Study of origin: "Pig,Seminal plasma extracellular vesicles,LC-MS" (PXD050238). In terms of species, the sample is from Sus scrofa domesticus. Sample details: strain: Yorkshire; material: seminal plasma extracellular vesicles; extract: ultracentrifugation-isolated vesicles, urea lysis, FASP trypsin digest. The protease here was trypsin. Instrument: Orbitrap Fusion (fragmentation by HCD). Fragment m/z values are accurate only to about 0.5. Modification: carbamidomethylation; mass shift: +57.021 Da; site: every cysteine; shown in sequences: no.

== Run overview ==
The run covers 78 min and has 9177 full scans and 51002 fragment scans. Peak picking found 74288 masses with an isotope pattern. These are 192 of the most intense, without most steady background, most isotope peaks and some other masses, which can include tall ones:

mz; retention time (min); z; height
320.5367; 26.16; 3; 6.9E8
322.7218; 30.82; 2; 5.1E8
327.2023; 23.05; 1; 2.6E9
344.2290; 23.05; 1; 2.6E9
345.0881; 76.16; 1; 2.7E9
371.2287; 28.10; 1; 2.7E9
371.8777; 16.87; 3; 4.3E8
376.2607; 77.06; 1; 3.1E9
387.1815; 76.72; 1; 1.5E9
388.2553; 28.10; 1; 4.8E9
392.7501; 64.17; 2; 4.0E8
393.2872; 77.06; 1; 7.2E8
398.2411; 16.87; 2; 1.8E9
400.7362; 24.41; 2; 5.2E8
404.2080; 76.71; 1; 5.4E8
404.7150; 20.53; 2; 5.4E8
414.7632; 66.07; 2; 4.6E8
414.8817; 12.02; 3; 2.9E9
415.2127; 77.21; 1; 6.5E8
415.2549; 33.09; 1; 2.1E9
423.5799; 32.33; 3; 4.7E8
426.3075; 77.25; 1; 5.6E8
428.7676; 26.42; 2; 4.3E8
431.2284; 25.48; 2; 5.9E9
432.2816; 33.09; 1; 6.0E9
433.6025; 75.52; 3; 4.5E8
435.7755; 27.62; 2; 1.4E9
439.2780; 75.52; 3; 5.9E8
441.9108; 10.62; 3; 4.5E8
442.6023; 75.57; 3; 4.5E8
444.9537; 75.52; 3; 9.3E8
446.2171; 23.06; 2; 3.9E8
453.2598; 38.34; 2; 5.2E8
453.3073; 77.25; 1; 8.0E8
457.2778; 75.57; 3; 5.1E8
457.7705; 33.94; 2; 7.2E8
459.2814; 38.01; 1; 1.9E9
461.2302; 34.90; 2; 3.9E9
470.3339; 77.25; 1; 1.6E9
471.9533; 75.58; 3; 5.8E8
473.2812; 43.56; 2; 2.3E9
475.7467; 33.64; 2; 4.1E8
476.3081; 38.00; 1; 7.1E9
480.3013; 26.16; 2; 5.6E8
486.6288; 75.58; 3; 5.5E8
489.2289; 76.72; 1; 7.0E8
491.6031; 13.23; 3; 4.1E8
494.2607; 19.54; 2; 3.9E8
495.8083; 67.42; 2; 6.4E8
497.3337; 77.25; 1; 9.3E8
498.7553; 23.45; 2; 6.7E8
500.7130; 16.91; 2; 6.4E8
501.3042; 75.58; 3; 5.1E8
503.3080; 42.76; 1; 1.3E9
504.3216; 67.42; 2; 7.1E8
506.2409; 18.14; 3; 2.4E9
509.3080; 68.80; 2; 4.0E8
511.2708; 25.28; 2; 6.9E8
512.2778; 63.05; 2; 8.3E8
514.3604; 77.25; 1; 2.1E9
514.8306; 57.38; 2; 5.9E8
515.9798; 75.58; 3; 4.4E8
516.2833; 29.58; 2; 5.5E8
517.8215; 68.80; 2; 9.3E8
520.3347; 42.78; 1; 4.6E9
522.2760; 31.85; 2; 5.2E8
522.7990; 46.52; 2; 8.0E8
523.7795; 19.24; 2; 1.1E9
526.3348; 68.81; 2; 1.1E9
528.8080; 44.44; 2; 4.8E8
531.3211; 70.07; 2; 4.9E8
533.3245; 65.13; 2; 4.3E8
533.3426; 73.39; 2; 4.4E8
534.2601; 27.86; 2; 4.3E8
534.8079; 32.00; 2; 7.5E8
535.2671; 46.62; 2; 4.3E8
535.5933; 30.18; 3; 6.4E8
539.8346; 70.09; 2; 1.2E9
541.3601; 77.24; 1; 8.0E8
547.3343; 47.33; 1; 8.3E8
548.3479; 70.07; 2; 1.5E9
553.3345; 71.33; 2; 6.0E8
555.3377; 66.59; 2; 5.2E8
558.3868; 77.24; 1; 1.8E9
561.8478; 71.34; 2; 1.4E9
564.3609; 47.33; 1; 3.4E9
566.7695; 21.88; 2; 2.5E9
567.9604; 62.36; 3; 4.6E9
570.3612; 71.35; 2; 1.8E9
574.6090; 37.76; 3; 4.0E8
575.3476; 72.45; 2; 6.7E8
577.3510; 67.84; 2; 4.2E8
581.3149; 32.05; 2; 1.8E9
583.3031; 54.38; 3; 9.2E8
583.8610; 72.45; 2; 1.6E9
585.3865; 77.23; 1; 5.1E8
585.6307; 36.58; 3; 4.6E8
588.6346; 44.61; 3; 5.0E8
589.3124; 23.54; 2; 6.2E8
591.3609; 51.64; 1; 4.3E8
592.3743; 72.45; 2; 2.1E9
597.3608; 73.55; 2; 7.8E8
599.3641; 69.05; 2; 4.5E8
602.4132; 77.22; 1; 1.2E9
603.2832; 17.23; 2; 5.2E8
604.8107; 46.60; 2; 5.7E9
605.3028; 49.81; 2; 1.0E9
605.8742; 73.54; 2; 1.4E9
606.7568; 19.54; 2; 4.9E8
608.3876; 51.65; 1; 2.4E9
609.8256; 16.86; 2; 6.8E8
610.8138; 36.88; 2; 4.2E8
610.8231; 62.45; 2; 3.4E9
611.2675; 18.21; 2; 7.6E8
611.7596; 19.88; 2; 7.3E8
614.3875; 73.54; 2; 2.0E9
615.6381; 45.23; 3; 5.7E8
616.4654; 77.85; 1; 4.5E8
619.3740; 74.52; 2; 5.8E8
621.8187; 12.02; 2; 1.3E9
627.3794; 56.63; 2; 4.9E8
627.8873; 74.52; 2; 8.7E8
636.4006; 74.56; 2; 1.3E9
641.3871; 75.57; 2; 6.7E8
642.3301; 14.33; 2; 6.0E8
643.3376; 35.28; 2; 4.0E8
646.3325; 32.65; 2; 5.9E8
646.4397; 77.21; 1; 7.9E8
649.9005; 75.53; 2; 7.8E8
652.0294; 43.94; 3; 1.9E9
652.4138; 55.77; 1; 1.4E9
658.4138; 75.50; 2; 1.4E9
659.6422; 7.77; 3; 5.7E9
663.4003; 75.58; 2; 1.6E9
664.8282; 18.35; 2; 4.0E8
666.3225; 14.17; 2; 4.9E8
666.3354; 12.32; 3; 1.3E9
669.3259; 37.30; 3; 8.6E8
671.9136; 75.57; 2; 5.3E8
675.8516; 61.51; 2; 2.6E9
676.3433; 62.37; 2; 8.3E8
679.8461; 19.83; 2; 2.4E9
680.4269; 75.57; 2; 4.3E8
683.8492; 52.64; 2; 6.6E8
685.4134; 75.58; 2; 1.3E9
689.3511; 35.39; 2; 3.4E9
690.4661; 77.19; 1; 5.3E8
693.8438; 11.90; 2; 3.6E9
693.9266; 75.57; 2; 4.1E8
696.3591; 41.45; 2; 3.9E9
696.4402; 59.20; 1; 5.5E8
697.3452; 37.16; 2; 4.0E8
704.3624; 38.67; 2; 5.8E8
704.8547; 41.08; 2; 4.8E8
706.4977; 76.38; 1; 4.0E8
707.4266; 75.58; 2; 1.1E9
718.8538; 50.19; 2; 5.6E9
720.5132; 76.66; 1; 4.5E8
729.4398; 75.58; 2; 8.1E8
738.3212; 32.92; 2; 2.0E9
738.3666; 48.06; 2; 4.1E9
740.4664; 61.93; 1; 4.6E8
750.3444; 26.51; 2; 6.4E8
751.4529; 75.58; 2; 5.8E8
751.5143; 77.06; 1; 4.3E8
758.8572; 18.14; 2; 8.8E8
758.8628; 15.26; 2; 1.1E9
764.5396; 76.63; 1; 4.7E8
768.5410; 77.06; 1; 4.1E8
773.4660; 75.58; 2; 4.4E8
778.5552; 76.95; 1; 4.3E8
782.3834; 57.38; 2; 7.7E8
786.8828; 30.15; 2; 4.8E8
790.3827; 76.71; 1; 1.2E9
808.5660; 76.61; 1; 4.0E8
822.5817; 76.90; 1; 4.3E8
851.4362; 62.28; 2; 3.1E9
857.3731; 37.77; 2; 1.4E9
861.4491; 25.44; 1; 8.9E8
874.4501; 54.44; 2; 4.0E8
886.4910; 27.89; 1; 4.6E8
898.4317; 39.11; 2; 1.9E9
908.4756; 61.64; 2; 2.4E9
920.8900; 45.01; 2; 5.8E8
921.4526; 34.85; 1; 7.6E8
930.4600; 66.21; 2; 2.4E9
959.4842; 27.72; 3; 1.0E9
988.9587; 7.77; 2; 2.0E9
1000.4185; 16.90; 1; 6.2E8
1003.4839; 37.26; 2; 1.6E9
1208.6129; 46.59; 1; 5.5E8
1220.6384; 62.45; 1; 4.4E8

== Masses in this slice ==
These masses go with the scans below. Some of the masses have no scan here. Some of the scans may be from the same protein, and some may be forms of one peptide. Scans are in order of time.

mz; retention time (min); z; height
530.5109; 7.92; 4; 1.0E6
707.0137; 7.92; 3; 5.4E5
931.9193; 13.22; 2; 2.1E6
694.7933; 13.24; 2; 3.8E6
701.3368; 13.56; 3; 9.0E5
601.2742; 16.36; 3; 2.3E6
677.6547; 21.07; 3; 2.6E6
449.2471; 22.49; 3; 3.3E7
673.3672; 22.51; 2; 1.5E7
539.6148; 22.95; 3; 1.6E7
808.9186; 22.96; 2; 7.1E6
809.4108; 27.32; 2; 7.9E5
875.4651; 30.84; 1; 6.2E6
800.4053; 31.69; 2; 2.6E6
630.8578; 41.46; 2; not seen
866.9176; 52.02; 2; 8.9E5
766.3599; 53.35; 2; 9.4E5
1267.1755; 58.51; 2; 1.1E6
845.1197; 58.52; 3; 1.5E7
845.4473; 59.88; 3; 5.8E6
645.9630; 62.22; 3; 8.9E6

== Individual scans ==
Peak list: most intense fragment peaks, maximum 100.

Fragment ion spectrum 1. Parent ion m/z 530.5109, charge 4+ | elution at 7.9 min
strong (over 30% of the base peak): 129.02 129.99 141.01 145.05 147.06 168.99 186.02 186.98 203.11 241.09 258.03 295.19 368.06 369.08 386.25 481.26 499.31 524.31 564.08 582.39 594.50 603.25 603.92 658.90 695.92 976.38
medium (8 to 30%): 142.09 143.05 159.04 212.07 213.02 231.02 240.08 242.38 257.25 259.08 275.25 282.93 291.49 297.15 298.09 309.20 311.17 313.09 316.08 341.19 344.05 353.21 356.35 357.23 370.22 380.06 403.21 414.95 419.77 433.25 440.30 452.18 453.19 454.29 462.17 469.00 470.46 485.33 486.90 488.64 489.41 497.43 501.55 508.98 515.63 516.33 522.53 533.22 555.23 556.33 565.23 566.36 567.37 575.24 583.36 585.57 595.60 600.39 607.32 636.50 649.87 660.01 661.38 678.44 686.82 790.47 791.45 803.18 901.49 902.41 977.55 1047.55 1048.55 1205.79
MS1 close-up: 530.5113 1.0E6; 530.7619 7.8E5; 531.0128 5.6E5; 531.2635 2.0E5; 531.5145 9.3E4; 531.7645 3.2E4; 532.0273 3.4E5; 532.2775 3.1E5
Fragment annotation: y1 147.06 | y2 275.25 | y3 403.21 | y5 661.38 | y6 790.47 | y8 976.38 | y9 1047.55 | y9²⁺ 524.31 | y11²⁺ 603.25 | y13²⁺ 695.92 | b2 258.03 | b4 386.25 | b5 499.31 | b6 600.39 | y1-H2O 129.02 | b2-H2O 240.08 | b3-H2O 311.17 | y6 iso1 791.45 | y8 iso1 977.55
Matches:
1. QEAGITEGQGTAGEEEEKKK [high, 99%]

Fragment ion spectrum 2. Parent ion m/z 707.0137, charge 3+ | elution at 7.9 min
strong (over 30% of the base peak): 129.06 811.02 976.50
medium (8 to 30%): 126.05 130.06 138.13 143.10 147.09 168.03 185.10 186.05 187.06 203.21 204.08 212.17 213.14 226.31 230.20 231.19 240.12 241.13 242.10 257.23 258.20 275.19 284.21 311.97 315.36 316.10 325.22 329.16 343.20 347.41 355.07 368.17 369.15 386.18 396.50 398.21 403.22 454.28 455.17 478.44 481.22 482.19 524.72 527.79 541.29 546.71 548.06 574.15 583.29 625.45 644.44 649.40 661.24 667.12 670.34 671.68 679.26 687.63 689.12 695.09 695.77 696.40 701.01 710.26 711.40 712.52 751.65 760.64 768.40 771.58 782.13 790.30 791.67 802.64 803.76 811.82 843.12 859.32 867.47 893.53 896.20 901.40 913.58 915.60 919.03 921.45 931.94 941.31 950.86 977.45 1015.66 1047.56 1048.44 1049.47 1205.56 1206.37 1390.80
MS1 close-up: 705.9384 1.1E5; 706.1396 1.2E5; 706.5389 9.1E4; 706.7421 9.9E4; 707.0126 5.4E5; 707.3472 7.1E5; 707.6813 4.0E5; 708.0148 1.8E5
The same neutral mass as scan 1, in a different charge state and at about the same time. The peaks in common include scan 1's y1, y2, y3, y5, y6, y8, y9 and y13²⁺.
Fragment annotation: y1 147.09 | y2 275.19 | y3 403.22 | y5 661.24 | y6 790.30 | y8 976.50 | y9 1047.56 | y11 1205.56 | y13²⁺ 695.77 | y14²⁺ 760.64 | y15²⁺ 811.02 | y16²⁺ 867.47 | y17²⁺ 896.20 | y18²⁺ 931.94 | b3 329.16 | b4 386.18 | y1-H2O 129.06 | y2-H2O 257.23 | b2-H2O 240.12 | b4-H2O 368.17 | b4-NH3 369.15 | b5-H2O 481.22 | b6-NH3 583.29 | b2 or y2-NH3 258.20 | y8 iso1 977.45 | y9 iso1 1048.44 | y11 iso1 1206.37
Matches:
1. QEAGITEGQGTAGEEEEKKK [high, 99%]

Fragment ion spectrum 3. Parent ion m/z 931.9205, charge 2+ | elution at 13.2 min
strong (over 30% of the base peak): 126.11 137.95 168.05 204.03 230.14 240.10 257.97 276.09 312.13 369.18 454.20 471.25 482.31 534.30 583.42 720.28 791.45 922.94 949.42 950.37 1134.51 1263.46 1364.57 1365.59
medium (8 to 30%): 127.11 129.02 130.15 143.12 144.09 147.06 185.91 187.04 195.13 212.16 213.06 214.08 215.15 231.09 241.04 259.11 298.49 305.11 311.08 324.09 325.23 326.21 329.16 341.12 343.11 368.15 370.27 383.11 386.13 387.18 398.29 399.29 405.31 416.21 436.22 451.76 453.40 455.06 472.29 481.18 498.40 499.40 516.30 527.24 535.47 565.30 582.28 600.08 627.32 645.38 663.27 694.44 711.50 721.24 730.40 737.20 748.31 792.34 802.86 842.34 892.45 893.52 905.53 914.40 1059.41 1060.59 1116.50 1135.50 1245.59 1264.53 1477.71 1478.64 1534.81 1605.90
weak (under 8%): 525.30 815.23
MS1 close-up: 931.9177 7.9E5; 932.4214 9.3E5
Against scan 1, this peptide measures about 256.19 Da lighter. Recurring here: scan 1's b2, b4, b5, b6 and y1. Shifted by that mass: that scan's y5 to 405.31 (y3 here), y6 to 534.30 (y4 here), y8 to 720.28 (y6 here), y9 to 791.45 (y7 here).
Fragment annotation: y1 147.06 | y2 276.09 | y3 405.31 | y4 534.30 | y5 663.27 | y6 720.28 | y7 791.45 | y8 892.45 | y9 949.42 | y11 1134.51 | y12 1263.46 | y13 1364.57 | y14 1477.71 | y15 1534.81 | y16 1605.90 | b2 257.97 | b3 329.16 | b4 386.13 | b5 499.40 | b6 600.08 | b9 914.40 | y1-H2O 129.02 | y4-H2O 516.30 | y10-H2O 1059.41 | y11-H2O 1116.50 | y12-H2O 1245.59 | b2-H2O 240.10 | b3-H2O 311.08 | b3-NH3 312.13 | b4-H2O 368.15 | b4-NH3 369.18 | b5-H2O 481.18 | b5-NH3 482.31 | b6-H2O 582.28 | a2 230.14 | a5 471.25 | prec-H2O²⁺ 922.94 | b4-NH3 iso1 370.27 | y4 iso1 535.47 | y6 iso1 721.24 | y7 iso1 792.34 | y8 iso1 893.52 | y9 iso1 950.37 | y11 iso1 1135.50 | y12 iso1 1264.53 | y13 iso1 1365.59
Matches:
1. QEAGITEGQGTAGEEEEK [high, 99%]

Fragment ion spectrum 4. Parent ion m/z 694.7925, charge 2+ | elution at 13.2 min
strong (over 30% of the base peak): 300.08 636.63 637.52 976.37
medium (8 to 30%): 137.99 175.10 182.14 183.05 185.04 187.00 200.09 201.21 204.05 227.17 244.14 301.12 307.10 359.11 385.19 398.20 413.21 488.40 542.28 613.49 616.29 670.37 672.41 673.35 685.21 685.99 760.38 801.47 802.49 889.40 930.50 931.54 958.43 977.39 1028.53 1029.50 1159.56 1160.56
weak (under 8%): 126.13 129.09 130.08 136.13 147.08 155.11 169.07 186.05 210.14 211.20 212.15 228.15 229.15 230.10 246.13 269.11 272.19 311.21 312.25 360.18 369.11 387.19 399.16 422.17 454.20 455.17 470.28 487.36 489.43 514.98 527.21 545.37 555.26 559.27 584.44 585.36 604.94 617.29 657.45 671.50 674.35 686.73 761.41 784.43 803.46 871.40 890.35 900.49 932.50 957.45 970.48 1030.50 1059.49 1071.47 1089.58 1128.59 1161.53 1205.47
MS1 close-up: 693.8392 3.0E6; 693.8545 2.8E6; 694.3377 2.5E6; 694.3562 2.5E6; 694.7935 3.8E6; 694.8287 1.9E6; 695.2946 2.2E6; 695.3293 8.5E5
Fragment annotation: y1 147.08 | y2 307.10 | y3 422.17 | y4 559.27 | y5 616.29 | y6 673.35 | y7 760.38 | y8 889.40 | y9 976.37 | y10 1089.58 | b2 185.04 | b3 300.08 | b4 413.21 | y1-H2O 129.09 | y8-H2O 871.40 | y10-H2O 1071.47 | a3 272.19 | a4 385.19 | prec-H2O²⁺ 685.99 | y6 iso1 674.35 | y7 iso1 761.41 | y8 iso1 890.35 | y9 iso1 977.39
Matches:
1. (+42.01)-AADISESGGHDCK [high, 99%]

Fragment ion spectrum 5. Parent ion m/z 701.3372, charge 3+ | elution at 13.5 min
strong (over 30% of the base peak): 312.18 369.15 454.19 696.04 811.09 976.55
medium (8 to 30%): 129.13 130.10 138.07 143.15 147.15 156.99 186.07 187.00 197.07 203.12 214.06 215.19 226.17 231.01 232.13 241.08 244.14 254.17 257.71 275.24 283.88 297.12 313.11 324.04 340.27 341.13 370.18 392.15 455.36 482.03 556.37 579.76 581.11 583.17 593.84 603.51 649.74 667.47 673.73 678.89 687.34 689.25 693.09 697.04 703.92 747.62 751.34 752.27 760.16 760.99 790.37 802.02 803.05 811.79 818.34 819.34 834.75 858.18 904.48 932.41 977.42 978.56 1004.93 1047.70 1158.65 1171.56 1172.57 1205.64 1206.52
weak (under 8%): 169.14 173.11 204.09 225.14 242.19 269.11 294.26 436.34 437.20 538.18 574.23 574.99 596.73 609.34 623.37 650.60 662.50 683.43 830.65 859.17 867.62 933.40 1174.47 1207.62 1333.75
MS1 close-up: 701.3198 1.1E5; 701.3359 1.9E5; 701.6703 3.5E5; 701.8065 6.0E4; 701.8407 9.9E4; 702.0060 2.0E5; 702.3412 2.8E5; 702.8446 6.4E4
Compared with scan 1, the neutral mass is about 17.02 Da lighter. Shared peaks include scan 1's y1, y2, y6, y8, y9, y11²⁺ and y13²⁺. Shifted by that mass: that scan's b2 to 241.08, b4 to 369.15.
Fragment annotation: y1 147.15 | y2 275.24 | y6 790.37 | y8 976.55 | y9 1047.70 | y11 1205.64 | y11²⁺ 603.51 | y12 1333.75 | y12²⁺ 667.47 | y13²⁺ 696.04 | y15²⁺ 811.09 | y16²⁺ 867.62 | b2 241.08 | b3 312.18 | b4 369.15 | y1-H2O 129.13 | b3-H2O 294.26 | b8-H2O 751.34 | a5 454.19 | b4 iso1 370.18 | y8 iso1 977.42 | y11 iso1 1206.52
Matches:
1. (-17.03)-QEAGITEGQGTAGEEEEKKK [high, 99%]

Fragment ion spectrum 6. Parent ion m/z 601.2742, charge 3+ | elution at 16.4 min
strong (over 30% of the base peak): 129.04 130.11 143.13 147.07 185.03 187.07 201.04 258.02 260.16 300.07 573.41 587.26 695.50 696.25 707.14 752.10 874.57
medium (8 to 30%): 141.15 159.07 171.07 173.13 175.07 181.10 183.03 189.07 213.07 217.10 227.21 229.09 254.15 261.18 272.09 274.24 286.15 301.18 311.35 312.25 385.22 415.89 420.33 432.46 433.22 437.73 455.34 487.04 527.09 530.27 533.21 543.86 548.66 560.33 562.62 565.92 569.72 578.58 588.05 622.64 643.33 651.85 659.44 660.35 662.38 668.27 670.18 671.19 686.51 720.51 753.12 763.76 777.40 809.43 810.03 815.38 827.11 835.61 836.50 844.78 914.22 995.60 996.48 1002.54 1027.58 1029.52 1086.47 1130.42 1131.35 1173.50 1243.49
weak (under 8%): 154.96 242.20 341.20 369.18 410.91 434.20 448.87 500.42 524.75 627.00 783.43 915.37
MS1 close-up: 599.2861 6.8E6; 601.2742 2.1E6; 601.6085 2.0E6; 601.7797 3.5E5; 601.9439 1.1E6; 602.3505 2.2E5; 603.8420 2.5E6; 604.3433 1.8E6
Compared with scan 4, this peptide measures about 413.23 Da heavier. Shared peaks include that scan's b2, b3 and y1. Shifted by that mass: scan 4's y5 to 1029.52 (y9 here), y6 to 1086.47 (y10 here), y7 to 1173.50 (y11 here).
Fragment annotation: y1 147.07 | y2 260.16 | y5 560.33 | y8²⁺ 487.04 | y9 1029.52 | y10 1086.47 | y10²⁺ 543.86 | y11 1173.50 | y11²⁺ 587.26 | y12²⁺ 651.85 | y13²⁺ 695.50 | y14²⁺ 752.10 | y15²⁺ 809.43 | y16²⁺ 844.78 | b2 185.03 | b3 300.07 | b9²⁺ 415.89 | y1-H2O 129.04 | y2-H2O 242.20 | a3 272.09 | a4 385.22
Matches:
1. (+42.01)-AADISESGGHDCKGDLK [high, 99%]

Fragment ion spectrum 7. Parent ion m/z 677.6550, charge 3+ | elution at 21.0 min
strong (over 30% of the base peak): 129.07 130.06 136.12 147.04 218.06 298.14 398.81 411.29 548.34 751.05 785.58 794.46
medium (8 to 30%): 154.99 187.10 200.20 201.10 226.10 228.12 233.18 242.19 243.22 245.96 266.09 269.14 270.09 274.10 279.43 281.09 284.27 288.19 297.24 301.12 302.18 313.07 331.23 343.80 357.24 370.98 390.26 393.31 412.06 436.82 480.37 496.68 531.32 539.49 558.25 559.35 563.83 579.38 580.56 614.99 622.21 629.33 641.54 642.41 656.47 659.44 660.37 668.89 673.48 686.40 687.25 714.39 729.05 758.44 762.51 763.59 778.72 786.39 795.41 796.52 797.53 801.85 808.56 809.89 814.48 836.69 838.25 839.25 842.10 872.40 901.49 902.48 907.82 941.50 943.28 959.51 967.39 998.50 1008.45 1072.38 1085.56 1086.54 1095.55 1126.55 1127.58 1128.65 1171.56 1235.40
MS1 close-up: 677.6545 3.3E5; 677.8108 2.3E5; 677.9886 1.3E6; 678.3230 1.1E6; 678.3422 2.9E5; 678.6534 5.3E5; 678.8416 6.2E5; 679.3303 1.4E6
Fragment annotation: y1 147.04 | y2 218.06 | y3 331.23 | y5 531.32 | y6 659.44 | y7 796.52 | y7²⁺ 398.81 | y8 959.51 | y8²⁺ 480.37 | y10²⁺ 580.56 | y12²⁺ 673.48 | b2 298.14 | b3 411.29 | b4 558.25 | b5 686.40 | b5²⁺ 343.80 | b7 872.40 | b7²⁺ 436.82 | b9 1072.38 | b10 1235.40 | b12²⁺ 751.05 | b13²⁺ 794.46 | y1-H2O 129.07 | y2-H2O 200.20 | b13-H2O²⁺ 785.58 | a2 270.09 | b8 or b16²⁺ 943.28 | imm Y 136.12 | y6 iso1 660.37 | y7 iso1 797.53
Matches:
1. HCIM(+15.99)QAN(+0.98)AEYHQSILAK [medium, 70%]
2. HCIM(+15.99)Q(+0.98)ANAEYHQSILAK [very low, 25%]
Positional isomers that this scan does not fully resolve.

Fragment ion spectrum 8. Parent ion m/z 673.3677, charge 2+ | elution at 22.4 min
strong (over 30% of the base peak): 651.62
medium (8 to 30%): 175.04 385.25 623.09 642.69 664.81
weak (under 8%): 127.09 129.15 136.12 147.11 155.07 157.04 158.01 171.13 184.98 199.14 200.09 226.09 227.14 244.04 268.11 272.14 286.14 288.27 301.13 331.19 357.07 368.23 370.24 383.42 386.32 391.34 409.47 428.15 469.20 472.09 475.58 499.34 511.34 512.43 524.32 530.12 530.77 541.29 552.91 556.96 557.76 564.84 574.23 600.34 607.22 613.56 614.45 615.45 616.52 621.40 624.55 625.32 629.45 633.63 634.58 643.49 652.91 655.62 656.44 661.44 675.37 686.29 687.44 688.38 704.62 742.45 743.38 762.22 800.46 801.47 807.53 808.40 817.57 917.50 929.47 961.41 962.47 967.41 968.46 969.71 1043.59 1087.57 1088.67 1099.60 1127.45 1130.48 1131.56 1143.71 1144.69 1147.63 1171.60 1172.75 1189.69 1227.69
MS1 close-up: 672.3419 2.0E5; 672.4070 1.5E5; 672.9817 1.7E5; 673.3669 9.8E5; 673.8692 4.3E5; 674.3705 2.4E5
Fragment annotation: y1 175.04 | y3 385.25 | y6²⁺ 409.47 | y10²⁺ 623.09 | b2 199.14 | b8 961.41 | b10 1171.60 | y1-H2O 157.04 | y3-NH3 368.23 | y4-NH3 524.32 | y5-NH3 687.44 | y6-NH3 800.46 | y7-NH3 929.47 | y8-NH3 1043.59 | a2 171.13 | a10 1143.71 | imm Y 136.12 | y3 iso1 386.32 | y6-NH3 iso1 801.47 | b8 iso1 962.47 | b10 iso1 1172.75
Matches:
1. TPSNELYRPLR [high, 99%]

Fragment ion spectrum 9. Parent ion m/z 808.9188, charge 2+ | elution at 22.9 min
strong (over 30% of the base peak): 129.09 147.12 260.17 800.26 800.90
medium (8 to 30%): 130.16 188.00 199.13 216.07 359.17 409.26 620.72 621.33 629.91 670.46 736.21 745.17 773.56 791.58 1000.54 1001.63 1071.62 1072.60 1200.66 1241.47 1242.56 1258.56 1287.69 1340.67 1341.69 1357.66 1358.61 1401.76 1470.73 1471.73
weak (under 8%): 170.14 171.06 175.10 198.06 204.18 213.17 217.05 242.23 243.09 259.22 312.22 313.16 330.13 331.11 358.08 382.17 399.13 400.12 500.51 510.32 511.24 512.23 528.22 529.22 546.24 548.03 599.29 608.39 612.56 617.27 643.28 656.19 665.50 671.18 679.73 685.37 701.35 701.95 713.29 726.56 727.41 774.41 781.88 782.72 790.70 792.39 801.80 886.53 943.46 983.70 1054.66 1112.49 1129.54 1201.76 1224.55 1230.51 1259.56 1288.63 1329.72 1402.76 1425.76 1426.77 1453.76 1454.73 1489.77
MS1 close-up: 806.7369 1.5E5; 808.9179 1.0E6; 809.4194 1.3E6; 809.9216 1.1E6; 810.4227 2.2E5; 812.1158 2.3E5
Fragment annotation: y1 147.12 | y2 260.17 | y3 359.17 | y6 773.56 | y7 886.53 | y8 1000.54 | y9 1071.62 | y10 1200.66 | y11 1287.69 | y12 1401.76 | y12²⁺ 701.35 | y13²⁺ 745.17 | b2 216.07 | b3 330.13 | b5 546.24 | b10 1129.54 | b11 1258.56 | b11²⁺ 629.91 | b12 1357.66 | b13 1470.73 | y1-H2O 129.09 | y2-H2O 242.23 | y9-NH3 1054.66 | y13-NH3 1471.73 | b2-H2O 198.06 | b2-NH3 199.13 | b3-H2O 312.22 | b3-NH3 313.16 | b4-H2O 399.13 | b4-NH3 400.12 | b5-H2O 528.22 | b7-H2O 713.29 | b10-NH3 1112.49 | b11-NH3 1241.47 | b12-NH3 1340.67 | b13-NH3 1453.76 | a2 188.00 | a11 1230.51 | prec-H2O²⁺ 800.26 | y6 iso1 774.41 | y8 iso1 1001.63 | y9 iso1 1072.60 | y10 iso1 1201.76 | b11-NH3 iso1 1242.56 | b11 iso1 1259.56 | y11 iso1 1288.63 | b12-NH3 iso1 1341.69 | b12 iso1 1358.61 | y12 iso1 1402.76 | b13-NH3 iso1 1454.73
Matches:
1. QSNSEANLREEVLK [high, 99%]

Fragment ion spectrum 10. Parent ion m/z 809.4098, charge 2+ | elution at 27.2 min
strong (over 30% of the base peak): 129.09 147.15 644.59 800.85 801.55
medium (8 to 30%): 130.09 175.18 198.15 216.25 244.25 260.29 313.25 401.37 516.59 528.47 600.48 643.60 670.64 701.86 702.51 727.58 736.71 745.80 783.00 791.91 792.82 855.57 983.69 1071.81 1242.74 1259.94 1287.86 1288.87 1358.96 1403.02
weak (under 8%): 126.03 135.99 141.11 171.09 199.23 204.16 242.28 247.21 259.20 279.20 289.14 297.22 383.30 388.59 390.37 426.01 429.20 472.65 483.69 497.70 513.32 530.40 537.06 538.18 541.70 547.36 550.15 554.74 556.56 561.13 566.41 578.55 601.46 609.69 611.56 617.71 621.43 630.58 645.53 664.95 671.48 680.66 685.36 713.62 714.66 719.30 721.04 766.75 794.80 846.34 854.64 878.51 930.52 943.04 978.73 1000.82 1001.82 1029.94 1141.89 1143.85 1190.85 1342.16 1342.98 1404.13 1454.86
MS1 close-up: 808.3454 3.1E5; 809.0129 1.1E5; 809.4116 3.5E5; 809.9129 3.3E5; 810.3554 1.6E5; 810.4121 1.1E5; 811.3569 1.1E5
Compared with scan 9, this peptide measures about 0.98 Da heavier. Recurring here: that scan's b2, y1, y2, y8, y9 and y11.
Fragment annotation: y1 147.15 | y2 260.29 | y8 1000.82 | y9 1071.81 | y11 1287.86 | y11²⁺ 644.59 | y12 1403.02 | y12²⁺ 701.86 | y13²⁺ 745.80 | b2 216.25 | b5 547.36 | b12 1358.96 | y1-H2O 129.09 | y2-H2O 242.28 | b2-H2O 198.15 | b3-H2O 313.25 | b4-NH3 401.37 | b5-NH3 530.40 | b11-NH3 1242.74 | b13-NH3 1454.86 | a4 390.37 | b6-H2O or y5-NH3 600.48 | b13²⁺ or y13-H2O²⁺ 736.71 | b9-H2O or y8-NH3 983.69 | prec-H2O²⁺ 800.85 | y12 iso1 1404.13
Matches:
1. QSN(+0.98)SEANLREEVLK [high, 98%]

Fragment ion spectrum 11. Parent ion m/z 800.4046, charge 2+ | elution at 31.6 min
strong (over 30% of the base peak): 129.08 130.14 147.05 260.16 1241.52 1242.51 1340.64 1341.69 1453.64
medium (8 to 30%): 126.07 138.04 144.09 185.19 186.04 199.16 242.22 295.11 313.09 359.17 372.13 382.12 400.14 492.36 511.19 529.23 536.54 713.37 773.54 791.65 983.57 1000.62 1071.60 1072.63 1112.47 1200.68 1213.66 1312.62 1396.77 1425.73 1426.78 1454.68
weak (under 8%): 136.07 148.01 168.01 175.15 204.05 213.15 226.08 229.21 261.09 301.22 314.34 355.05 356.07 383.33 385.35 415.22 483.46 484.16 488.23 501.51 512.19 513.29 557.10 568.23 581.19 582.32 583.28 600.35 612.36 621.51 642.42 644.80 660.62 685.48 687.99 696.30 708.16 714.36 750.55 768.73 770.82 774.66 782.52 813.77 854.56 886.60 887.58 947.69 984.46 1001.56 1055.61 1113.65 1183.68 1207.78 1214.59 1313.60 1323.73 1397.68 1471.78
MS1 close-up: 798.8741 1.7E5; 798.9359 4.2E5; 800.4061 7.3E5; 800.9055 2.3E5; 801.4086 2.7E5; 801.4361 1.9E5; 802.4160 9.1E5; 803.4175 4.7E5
Against scan 9, the neutral mass is about 17.03 Da lighter. The peaks in common include scan 9's y1, y2, y3, y6, y7, y8, y9 and y10. Shifted by that mass: scan 9's b2 to 199.16, b3 to 313.09, b5 to 529.23, b10 to 1112.47, b11 to 1241.52.
Fragment annotation: y1 147.05 | y2 260.16 | y3 359.17 | y4 488.23 | y6 773.54 | y7 886.60 | y8 1000.62 | y9 1071.60 | y9²⁺ 536.54 | y10 1200.68 | b2 199.16 | b3 313.09 | b4 400.14 | b5 529.23 | b10 1112.47 | b11 1241.52 | b12 1340.64 | b13 1453.64 | y1-H2O 129.08 | y1-NH3 130.14 | y2-H2O 242.22 | y10-NH3 1183.68 | y13-NH3 1471.78 | b3-H2O 295.11 | b4-H2O 382.12 | b5-H2O 511.19 | b6-H2O 582.32 | b6-NH3 583.28 | b7-H2O 696.30 | a4 372.13 | a12 1312.62 | y8-NH3 or b9 983.57 | prec-H2O²⁺ 791.65 | y6 iso1 774.66 | y8 iso1 1001.56 | b10 iso1 1113.65 | b11 iso1 1242.51 | b12 iso1 1341.69 | b13 iso1 1454.68
Matches:
1. (-17.03)-QSNSEANLREEVLK [high, 99%]

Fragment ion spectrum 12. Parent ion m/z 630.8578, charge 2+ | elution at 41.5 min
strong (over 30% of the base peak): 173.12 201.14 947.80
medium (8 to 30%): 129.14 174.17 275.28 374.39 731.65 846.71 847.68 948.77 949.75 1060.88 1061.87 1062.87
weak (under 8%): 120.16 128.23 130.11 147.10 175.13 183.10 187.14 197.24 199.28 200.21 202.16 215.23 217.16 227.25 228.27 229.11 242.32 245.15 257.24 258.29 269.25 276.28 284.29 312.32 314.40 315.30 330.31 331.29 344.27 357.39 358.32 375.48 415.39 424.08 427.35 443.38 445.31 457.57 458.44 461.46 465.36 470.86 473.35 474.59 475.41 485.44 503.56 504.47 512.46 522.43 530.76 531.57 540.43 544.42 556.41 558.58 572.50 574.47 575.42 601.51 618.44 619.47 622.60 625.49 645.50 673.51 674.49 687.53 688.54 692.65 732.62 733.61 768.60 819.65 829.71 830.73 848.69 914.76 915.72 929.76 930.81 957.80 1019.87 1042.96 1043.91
Fragment annotation: y2 275.28 | y3 374.39 | y4 503.56 | y5 618.44 | y6 731.65 | y7 846.71 | y8 947.80 | y9 1060.88 | b2 201.14 | b3 314.40 | b4 415.39 | y1-H2O 129.14 | a2 173.12 | y3 iso1 375.48 | y4 iso1 504.47 | y5 iso1 619.47 | y6 iso1 732.62 | y7 iso1 847.68 | y8 iso1 948.77
Matches:
1. SLLTN(+0.98)LDEVKK [medium, 75%]

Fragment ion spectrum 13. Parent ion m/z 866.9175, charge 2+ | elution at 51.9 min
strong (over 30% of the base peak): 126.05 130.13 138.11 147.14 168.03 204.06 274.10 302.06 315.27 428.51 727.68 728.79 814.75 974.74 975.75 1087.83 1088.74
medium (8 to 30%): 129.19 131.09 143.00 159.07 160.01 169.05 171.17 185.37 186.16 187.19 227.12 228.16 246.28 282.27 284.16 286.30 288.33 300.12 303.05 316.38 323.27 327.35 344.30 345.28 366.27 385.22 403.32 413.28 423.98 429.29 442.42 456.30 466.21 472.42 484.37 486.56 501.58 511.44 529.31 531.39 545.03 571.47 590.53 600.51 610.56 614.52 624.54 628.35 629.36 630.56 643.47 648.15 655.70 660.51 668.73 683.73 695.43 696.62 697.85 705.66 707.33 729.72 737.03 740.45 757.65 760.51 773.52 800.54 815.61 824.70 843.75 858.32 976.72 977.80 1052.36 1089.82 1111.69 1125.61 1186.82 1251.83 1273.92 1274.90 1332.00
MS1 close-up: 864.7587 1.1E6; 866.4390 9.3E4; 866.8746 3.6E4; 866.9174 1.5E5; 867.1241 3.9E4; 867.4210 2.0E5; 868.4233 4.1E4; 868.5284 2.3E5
Fragment annotation: y1 147.14 | y3 315.27 | y4 428.51 | y7 727.68 | y8 814.75 | y9 974.74 | y10 1087.83 | y11 1186.82 | y12 1273.92 | b2 302.06 | b3 403.32 | b4-H2O 442.42 | b5-H2O 529.31 | a2 274.10 | prec-H2O²⁺ 858.32 | y7 iso1 728.79 | y8 iso1 815.61 | y12 iso1 1274.90
Matches:
1. DWTGSVLCSPSDLPAK [high, 99%]

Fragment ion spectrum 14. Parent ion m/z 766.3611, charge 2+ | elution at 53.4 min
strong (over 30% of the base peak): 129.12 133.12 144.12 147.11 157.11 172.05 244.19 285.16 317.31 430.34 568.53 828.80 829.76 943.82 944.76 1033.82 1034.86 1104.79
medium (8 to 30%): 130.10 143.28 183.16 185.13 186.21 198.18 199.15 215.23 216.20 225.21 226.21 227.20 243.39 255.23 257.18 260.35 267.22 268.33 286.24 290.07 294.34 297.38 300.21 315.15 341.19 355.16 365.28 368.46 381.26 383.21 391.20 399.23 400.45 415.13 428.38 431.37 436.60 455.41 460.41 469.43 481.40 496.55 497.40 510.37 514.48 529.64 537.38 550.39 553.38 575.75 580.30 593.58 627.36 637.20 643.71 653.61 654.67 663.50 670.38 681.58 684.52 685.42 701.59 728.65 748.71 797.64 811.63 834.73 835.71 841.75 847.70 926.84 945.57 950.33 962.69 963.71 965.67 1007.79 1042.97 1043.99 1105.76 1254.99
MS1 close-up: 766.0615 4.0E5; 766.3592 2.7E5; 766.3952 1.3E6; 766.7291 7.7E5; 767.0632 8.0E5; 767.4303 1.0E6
Fragment annotation: y1 147.11 | y2 294.34 | y3 365.28 | y5 537.38 | y6 684.52 | y7 847.70 | y8 962.69 | y9 1033.82 | y10 1104.79 | b2 185.13 | b3 300.21 | b4 428.38 | y1-H2O 129.12 | b5-H2O 481.40 | b6-NH3 553.38 | a2 157.11 | a4 400.45 | y8 iso1 963.71 | y9 iso1 1034.86 | y10 iso1 1105.76
Matches:
1. LAN(+0.98)QAADYFGDAFK [fairly high, 95%]

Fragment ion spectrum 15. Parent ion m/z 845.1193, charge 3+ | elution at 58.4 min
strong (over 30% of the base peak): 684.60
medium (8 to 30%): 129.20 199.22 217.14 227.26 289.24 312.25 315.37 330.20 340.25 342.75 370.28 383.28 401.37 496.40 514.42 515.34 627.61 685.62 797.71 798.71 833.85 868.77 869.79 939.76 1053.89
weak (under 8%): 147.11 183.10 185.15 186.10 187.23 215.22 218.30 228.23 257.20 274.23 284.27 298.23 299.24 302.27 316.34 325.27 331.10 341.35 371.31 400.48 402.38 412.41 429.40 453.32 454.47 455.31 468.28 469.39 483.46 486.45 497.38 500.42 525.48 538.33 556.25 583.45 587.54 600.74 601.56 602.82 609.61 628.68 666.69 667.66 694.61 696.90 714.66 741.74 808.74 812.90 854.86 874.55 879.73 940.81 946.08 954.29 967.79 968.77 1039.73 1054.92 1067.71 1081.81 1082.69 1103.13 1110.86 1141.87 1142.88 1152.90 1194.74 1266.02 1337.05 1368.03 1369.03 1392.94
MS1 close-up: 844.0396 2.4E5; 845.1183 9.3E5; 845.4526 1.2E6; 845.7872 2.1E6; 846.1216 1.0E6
Fragment annotation: y3 315.37 | y4 429.40 | y5 500.42 | y6 587.54 | y7 684.60 | y7²⁺ 342.75 | y8 797.71 | y9 868.77 | y10 939.76 | y14 1392.94 | y18²⁺ 954.29 | b4 401.37 | b5 514.42 | b6 627.61 | b10 1141.87 | b12 1368.03 | b15²⁺ 833.85 | y4-NH3 412.41 | y5-NH3 483.46 | b2-H2O 199.22 | b5-H2O 496.40 | b6-H2O 609.61 | b4 iso1 402.38 | b5-H2O iso1 497.38 | b5 iso1 515.34 | b6 iso1 628.68 | y7 iso1 685.62 | y8 iso1 798.71 | y9 iso1 869.79 | y10 iso1 940.81 | b10 iso1 1142.88
Matches:
1. DTIALLCKPEPELNAAIPSANPAK [high, 99%]

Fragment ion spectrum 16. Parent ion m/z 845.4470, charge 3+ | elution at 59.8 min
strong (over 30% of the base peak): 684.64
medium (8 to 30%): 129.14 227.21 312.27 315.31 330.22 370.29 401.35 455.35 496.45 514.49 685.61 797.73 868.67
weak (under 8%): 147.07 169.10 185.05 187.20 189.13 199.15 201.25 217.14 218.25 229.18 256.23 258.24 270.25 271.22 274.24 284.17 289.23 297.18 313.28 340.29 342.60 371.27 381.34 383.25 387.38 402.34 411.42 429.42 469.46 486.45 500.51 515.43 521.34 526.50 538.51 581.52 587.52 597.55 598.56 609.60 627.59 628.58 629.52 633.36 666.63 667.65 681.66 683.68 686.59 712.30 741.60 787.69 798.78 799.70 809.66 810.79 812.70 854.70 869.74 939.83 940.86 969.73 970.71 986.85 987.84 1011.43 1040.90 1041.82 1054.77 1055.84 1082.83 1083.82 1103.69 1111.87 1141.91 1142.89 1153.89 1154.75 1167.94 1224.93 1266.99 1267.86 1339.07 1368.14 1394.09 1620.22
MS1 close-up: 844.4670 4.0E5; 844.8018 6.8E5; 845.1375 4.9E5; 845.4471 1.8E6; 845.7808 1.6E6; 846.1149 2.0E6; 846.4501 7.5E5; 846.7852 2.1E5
Against scan 15, this peptide measures about 0.98 Da heavier. The peaks in common include that scan's b10, y3, y4, y5, y6, y8, y9 and y10.
Fragment annotation: y3 315.31 | y4 429.42 | y5 500.51 | y6 587.52 | y8 797.73 | y9 868.67 | y10 939.83 | y11 1054.77 | y12 1167.94 | y16²⁺ 810.79 | b3 330.22 | b4 401.35 | b5 514.49 | b6 627.59 | b7 787.69 | b10 1141.91 | y4-H2O 411.42 | b3-H2O 312.27 | b5-H2O 496.45 | y7 or b12²⁺ 684.64 | b4 iso1 402.34 | b5 iso1 515.43 | y10 iso1 940.86 | y11 iso1 1055.84 | b10 iso1 1142.89
Matches:
1. DTIALLCKPEPELN(+0.98)AAIPSANPAK [fairly high, 95%]

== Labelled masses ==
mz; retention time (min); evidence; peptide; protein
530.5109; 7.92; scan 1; QEAGITEGQGTAGEEEEKKK; DENR
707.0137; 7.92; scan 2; QEAGITEGQGTAGEEEEKKK; DENR
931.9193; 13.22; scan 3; QEAGITEGQGTAGEEEEK; DENR
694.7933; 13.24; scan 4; (+42.01)-AADISESGGHDCK; DENR
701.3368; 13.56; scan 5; (-17.03)-QEAGITEGQGTAGEEEEKKK; DENR
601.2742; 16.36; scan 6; (+42.01)-AADISESGGHDCKGDLK; DENR
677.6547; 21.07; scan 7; HCIM(+15.99)QAN(+0.98)AEYHQSILAK (site uncertain); PDCD6IP
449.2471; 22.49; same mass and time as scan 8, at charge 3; TPSNELYRPLR; PDCD6IP
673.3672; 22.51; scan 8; TPSNELYRPLR; PDCD6IP
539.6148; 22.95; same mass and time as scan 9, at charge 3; QSNSEANLREEVLK; PDCD6IP
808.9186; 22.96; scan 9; QSNSEANLREEVLK; PDCD6IP
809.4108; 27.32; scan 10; QSN(+0.98)SEANLREEVLK; PDCD6IP
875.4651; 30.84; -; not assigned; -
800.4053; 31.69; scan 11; (-17.03)-QSNSEANLREEVLK; PDCD6IP
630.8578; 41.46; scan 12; SLLTN(+0.98)LDEVKK (uncertain); PDCD6IP, if the peptide is right
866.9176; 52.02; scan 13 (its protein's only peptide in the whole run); DWTGSVLCSPSDLPAK; SPPL2B (rests on one peptide)
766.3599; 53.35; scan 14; LAN(+0.98)QAADYFGDAFK; PDCD6IP
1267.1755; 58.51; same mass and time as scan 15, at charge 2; DTIALLCKPEPELNAAIPSANPAK; PDCD6IP
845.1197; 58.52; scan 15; DTIALLCKPEPELNAAIPSANPAK; PDCD6IP
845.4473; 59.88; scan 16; DTIALLCKPEPELN(+0.98)AAIPSANPAK; PDCD6IP
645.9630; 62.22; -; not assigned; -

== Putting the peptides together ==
- Scans 1, 2, 3, 4, 5 and 6: 4 peptides of Density-regulated protein (DENR, A0A8D1PND3). These scans cover residues 2-18 and 76-95 of its 198 residues.
- Scans 7, 8, 9, 10, 11, 14, 15 and 16: 5 peptides of Programmed cell death 6-interacting protein (PDCD6IP, A0A8D0Q6H0). These scans cover residues 216-229, 254-270, 484-494, 523-546 and 646-659 of its 885 residues. Scan 12 may belong here too.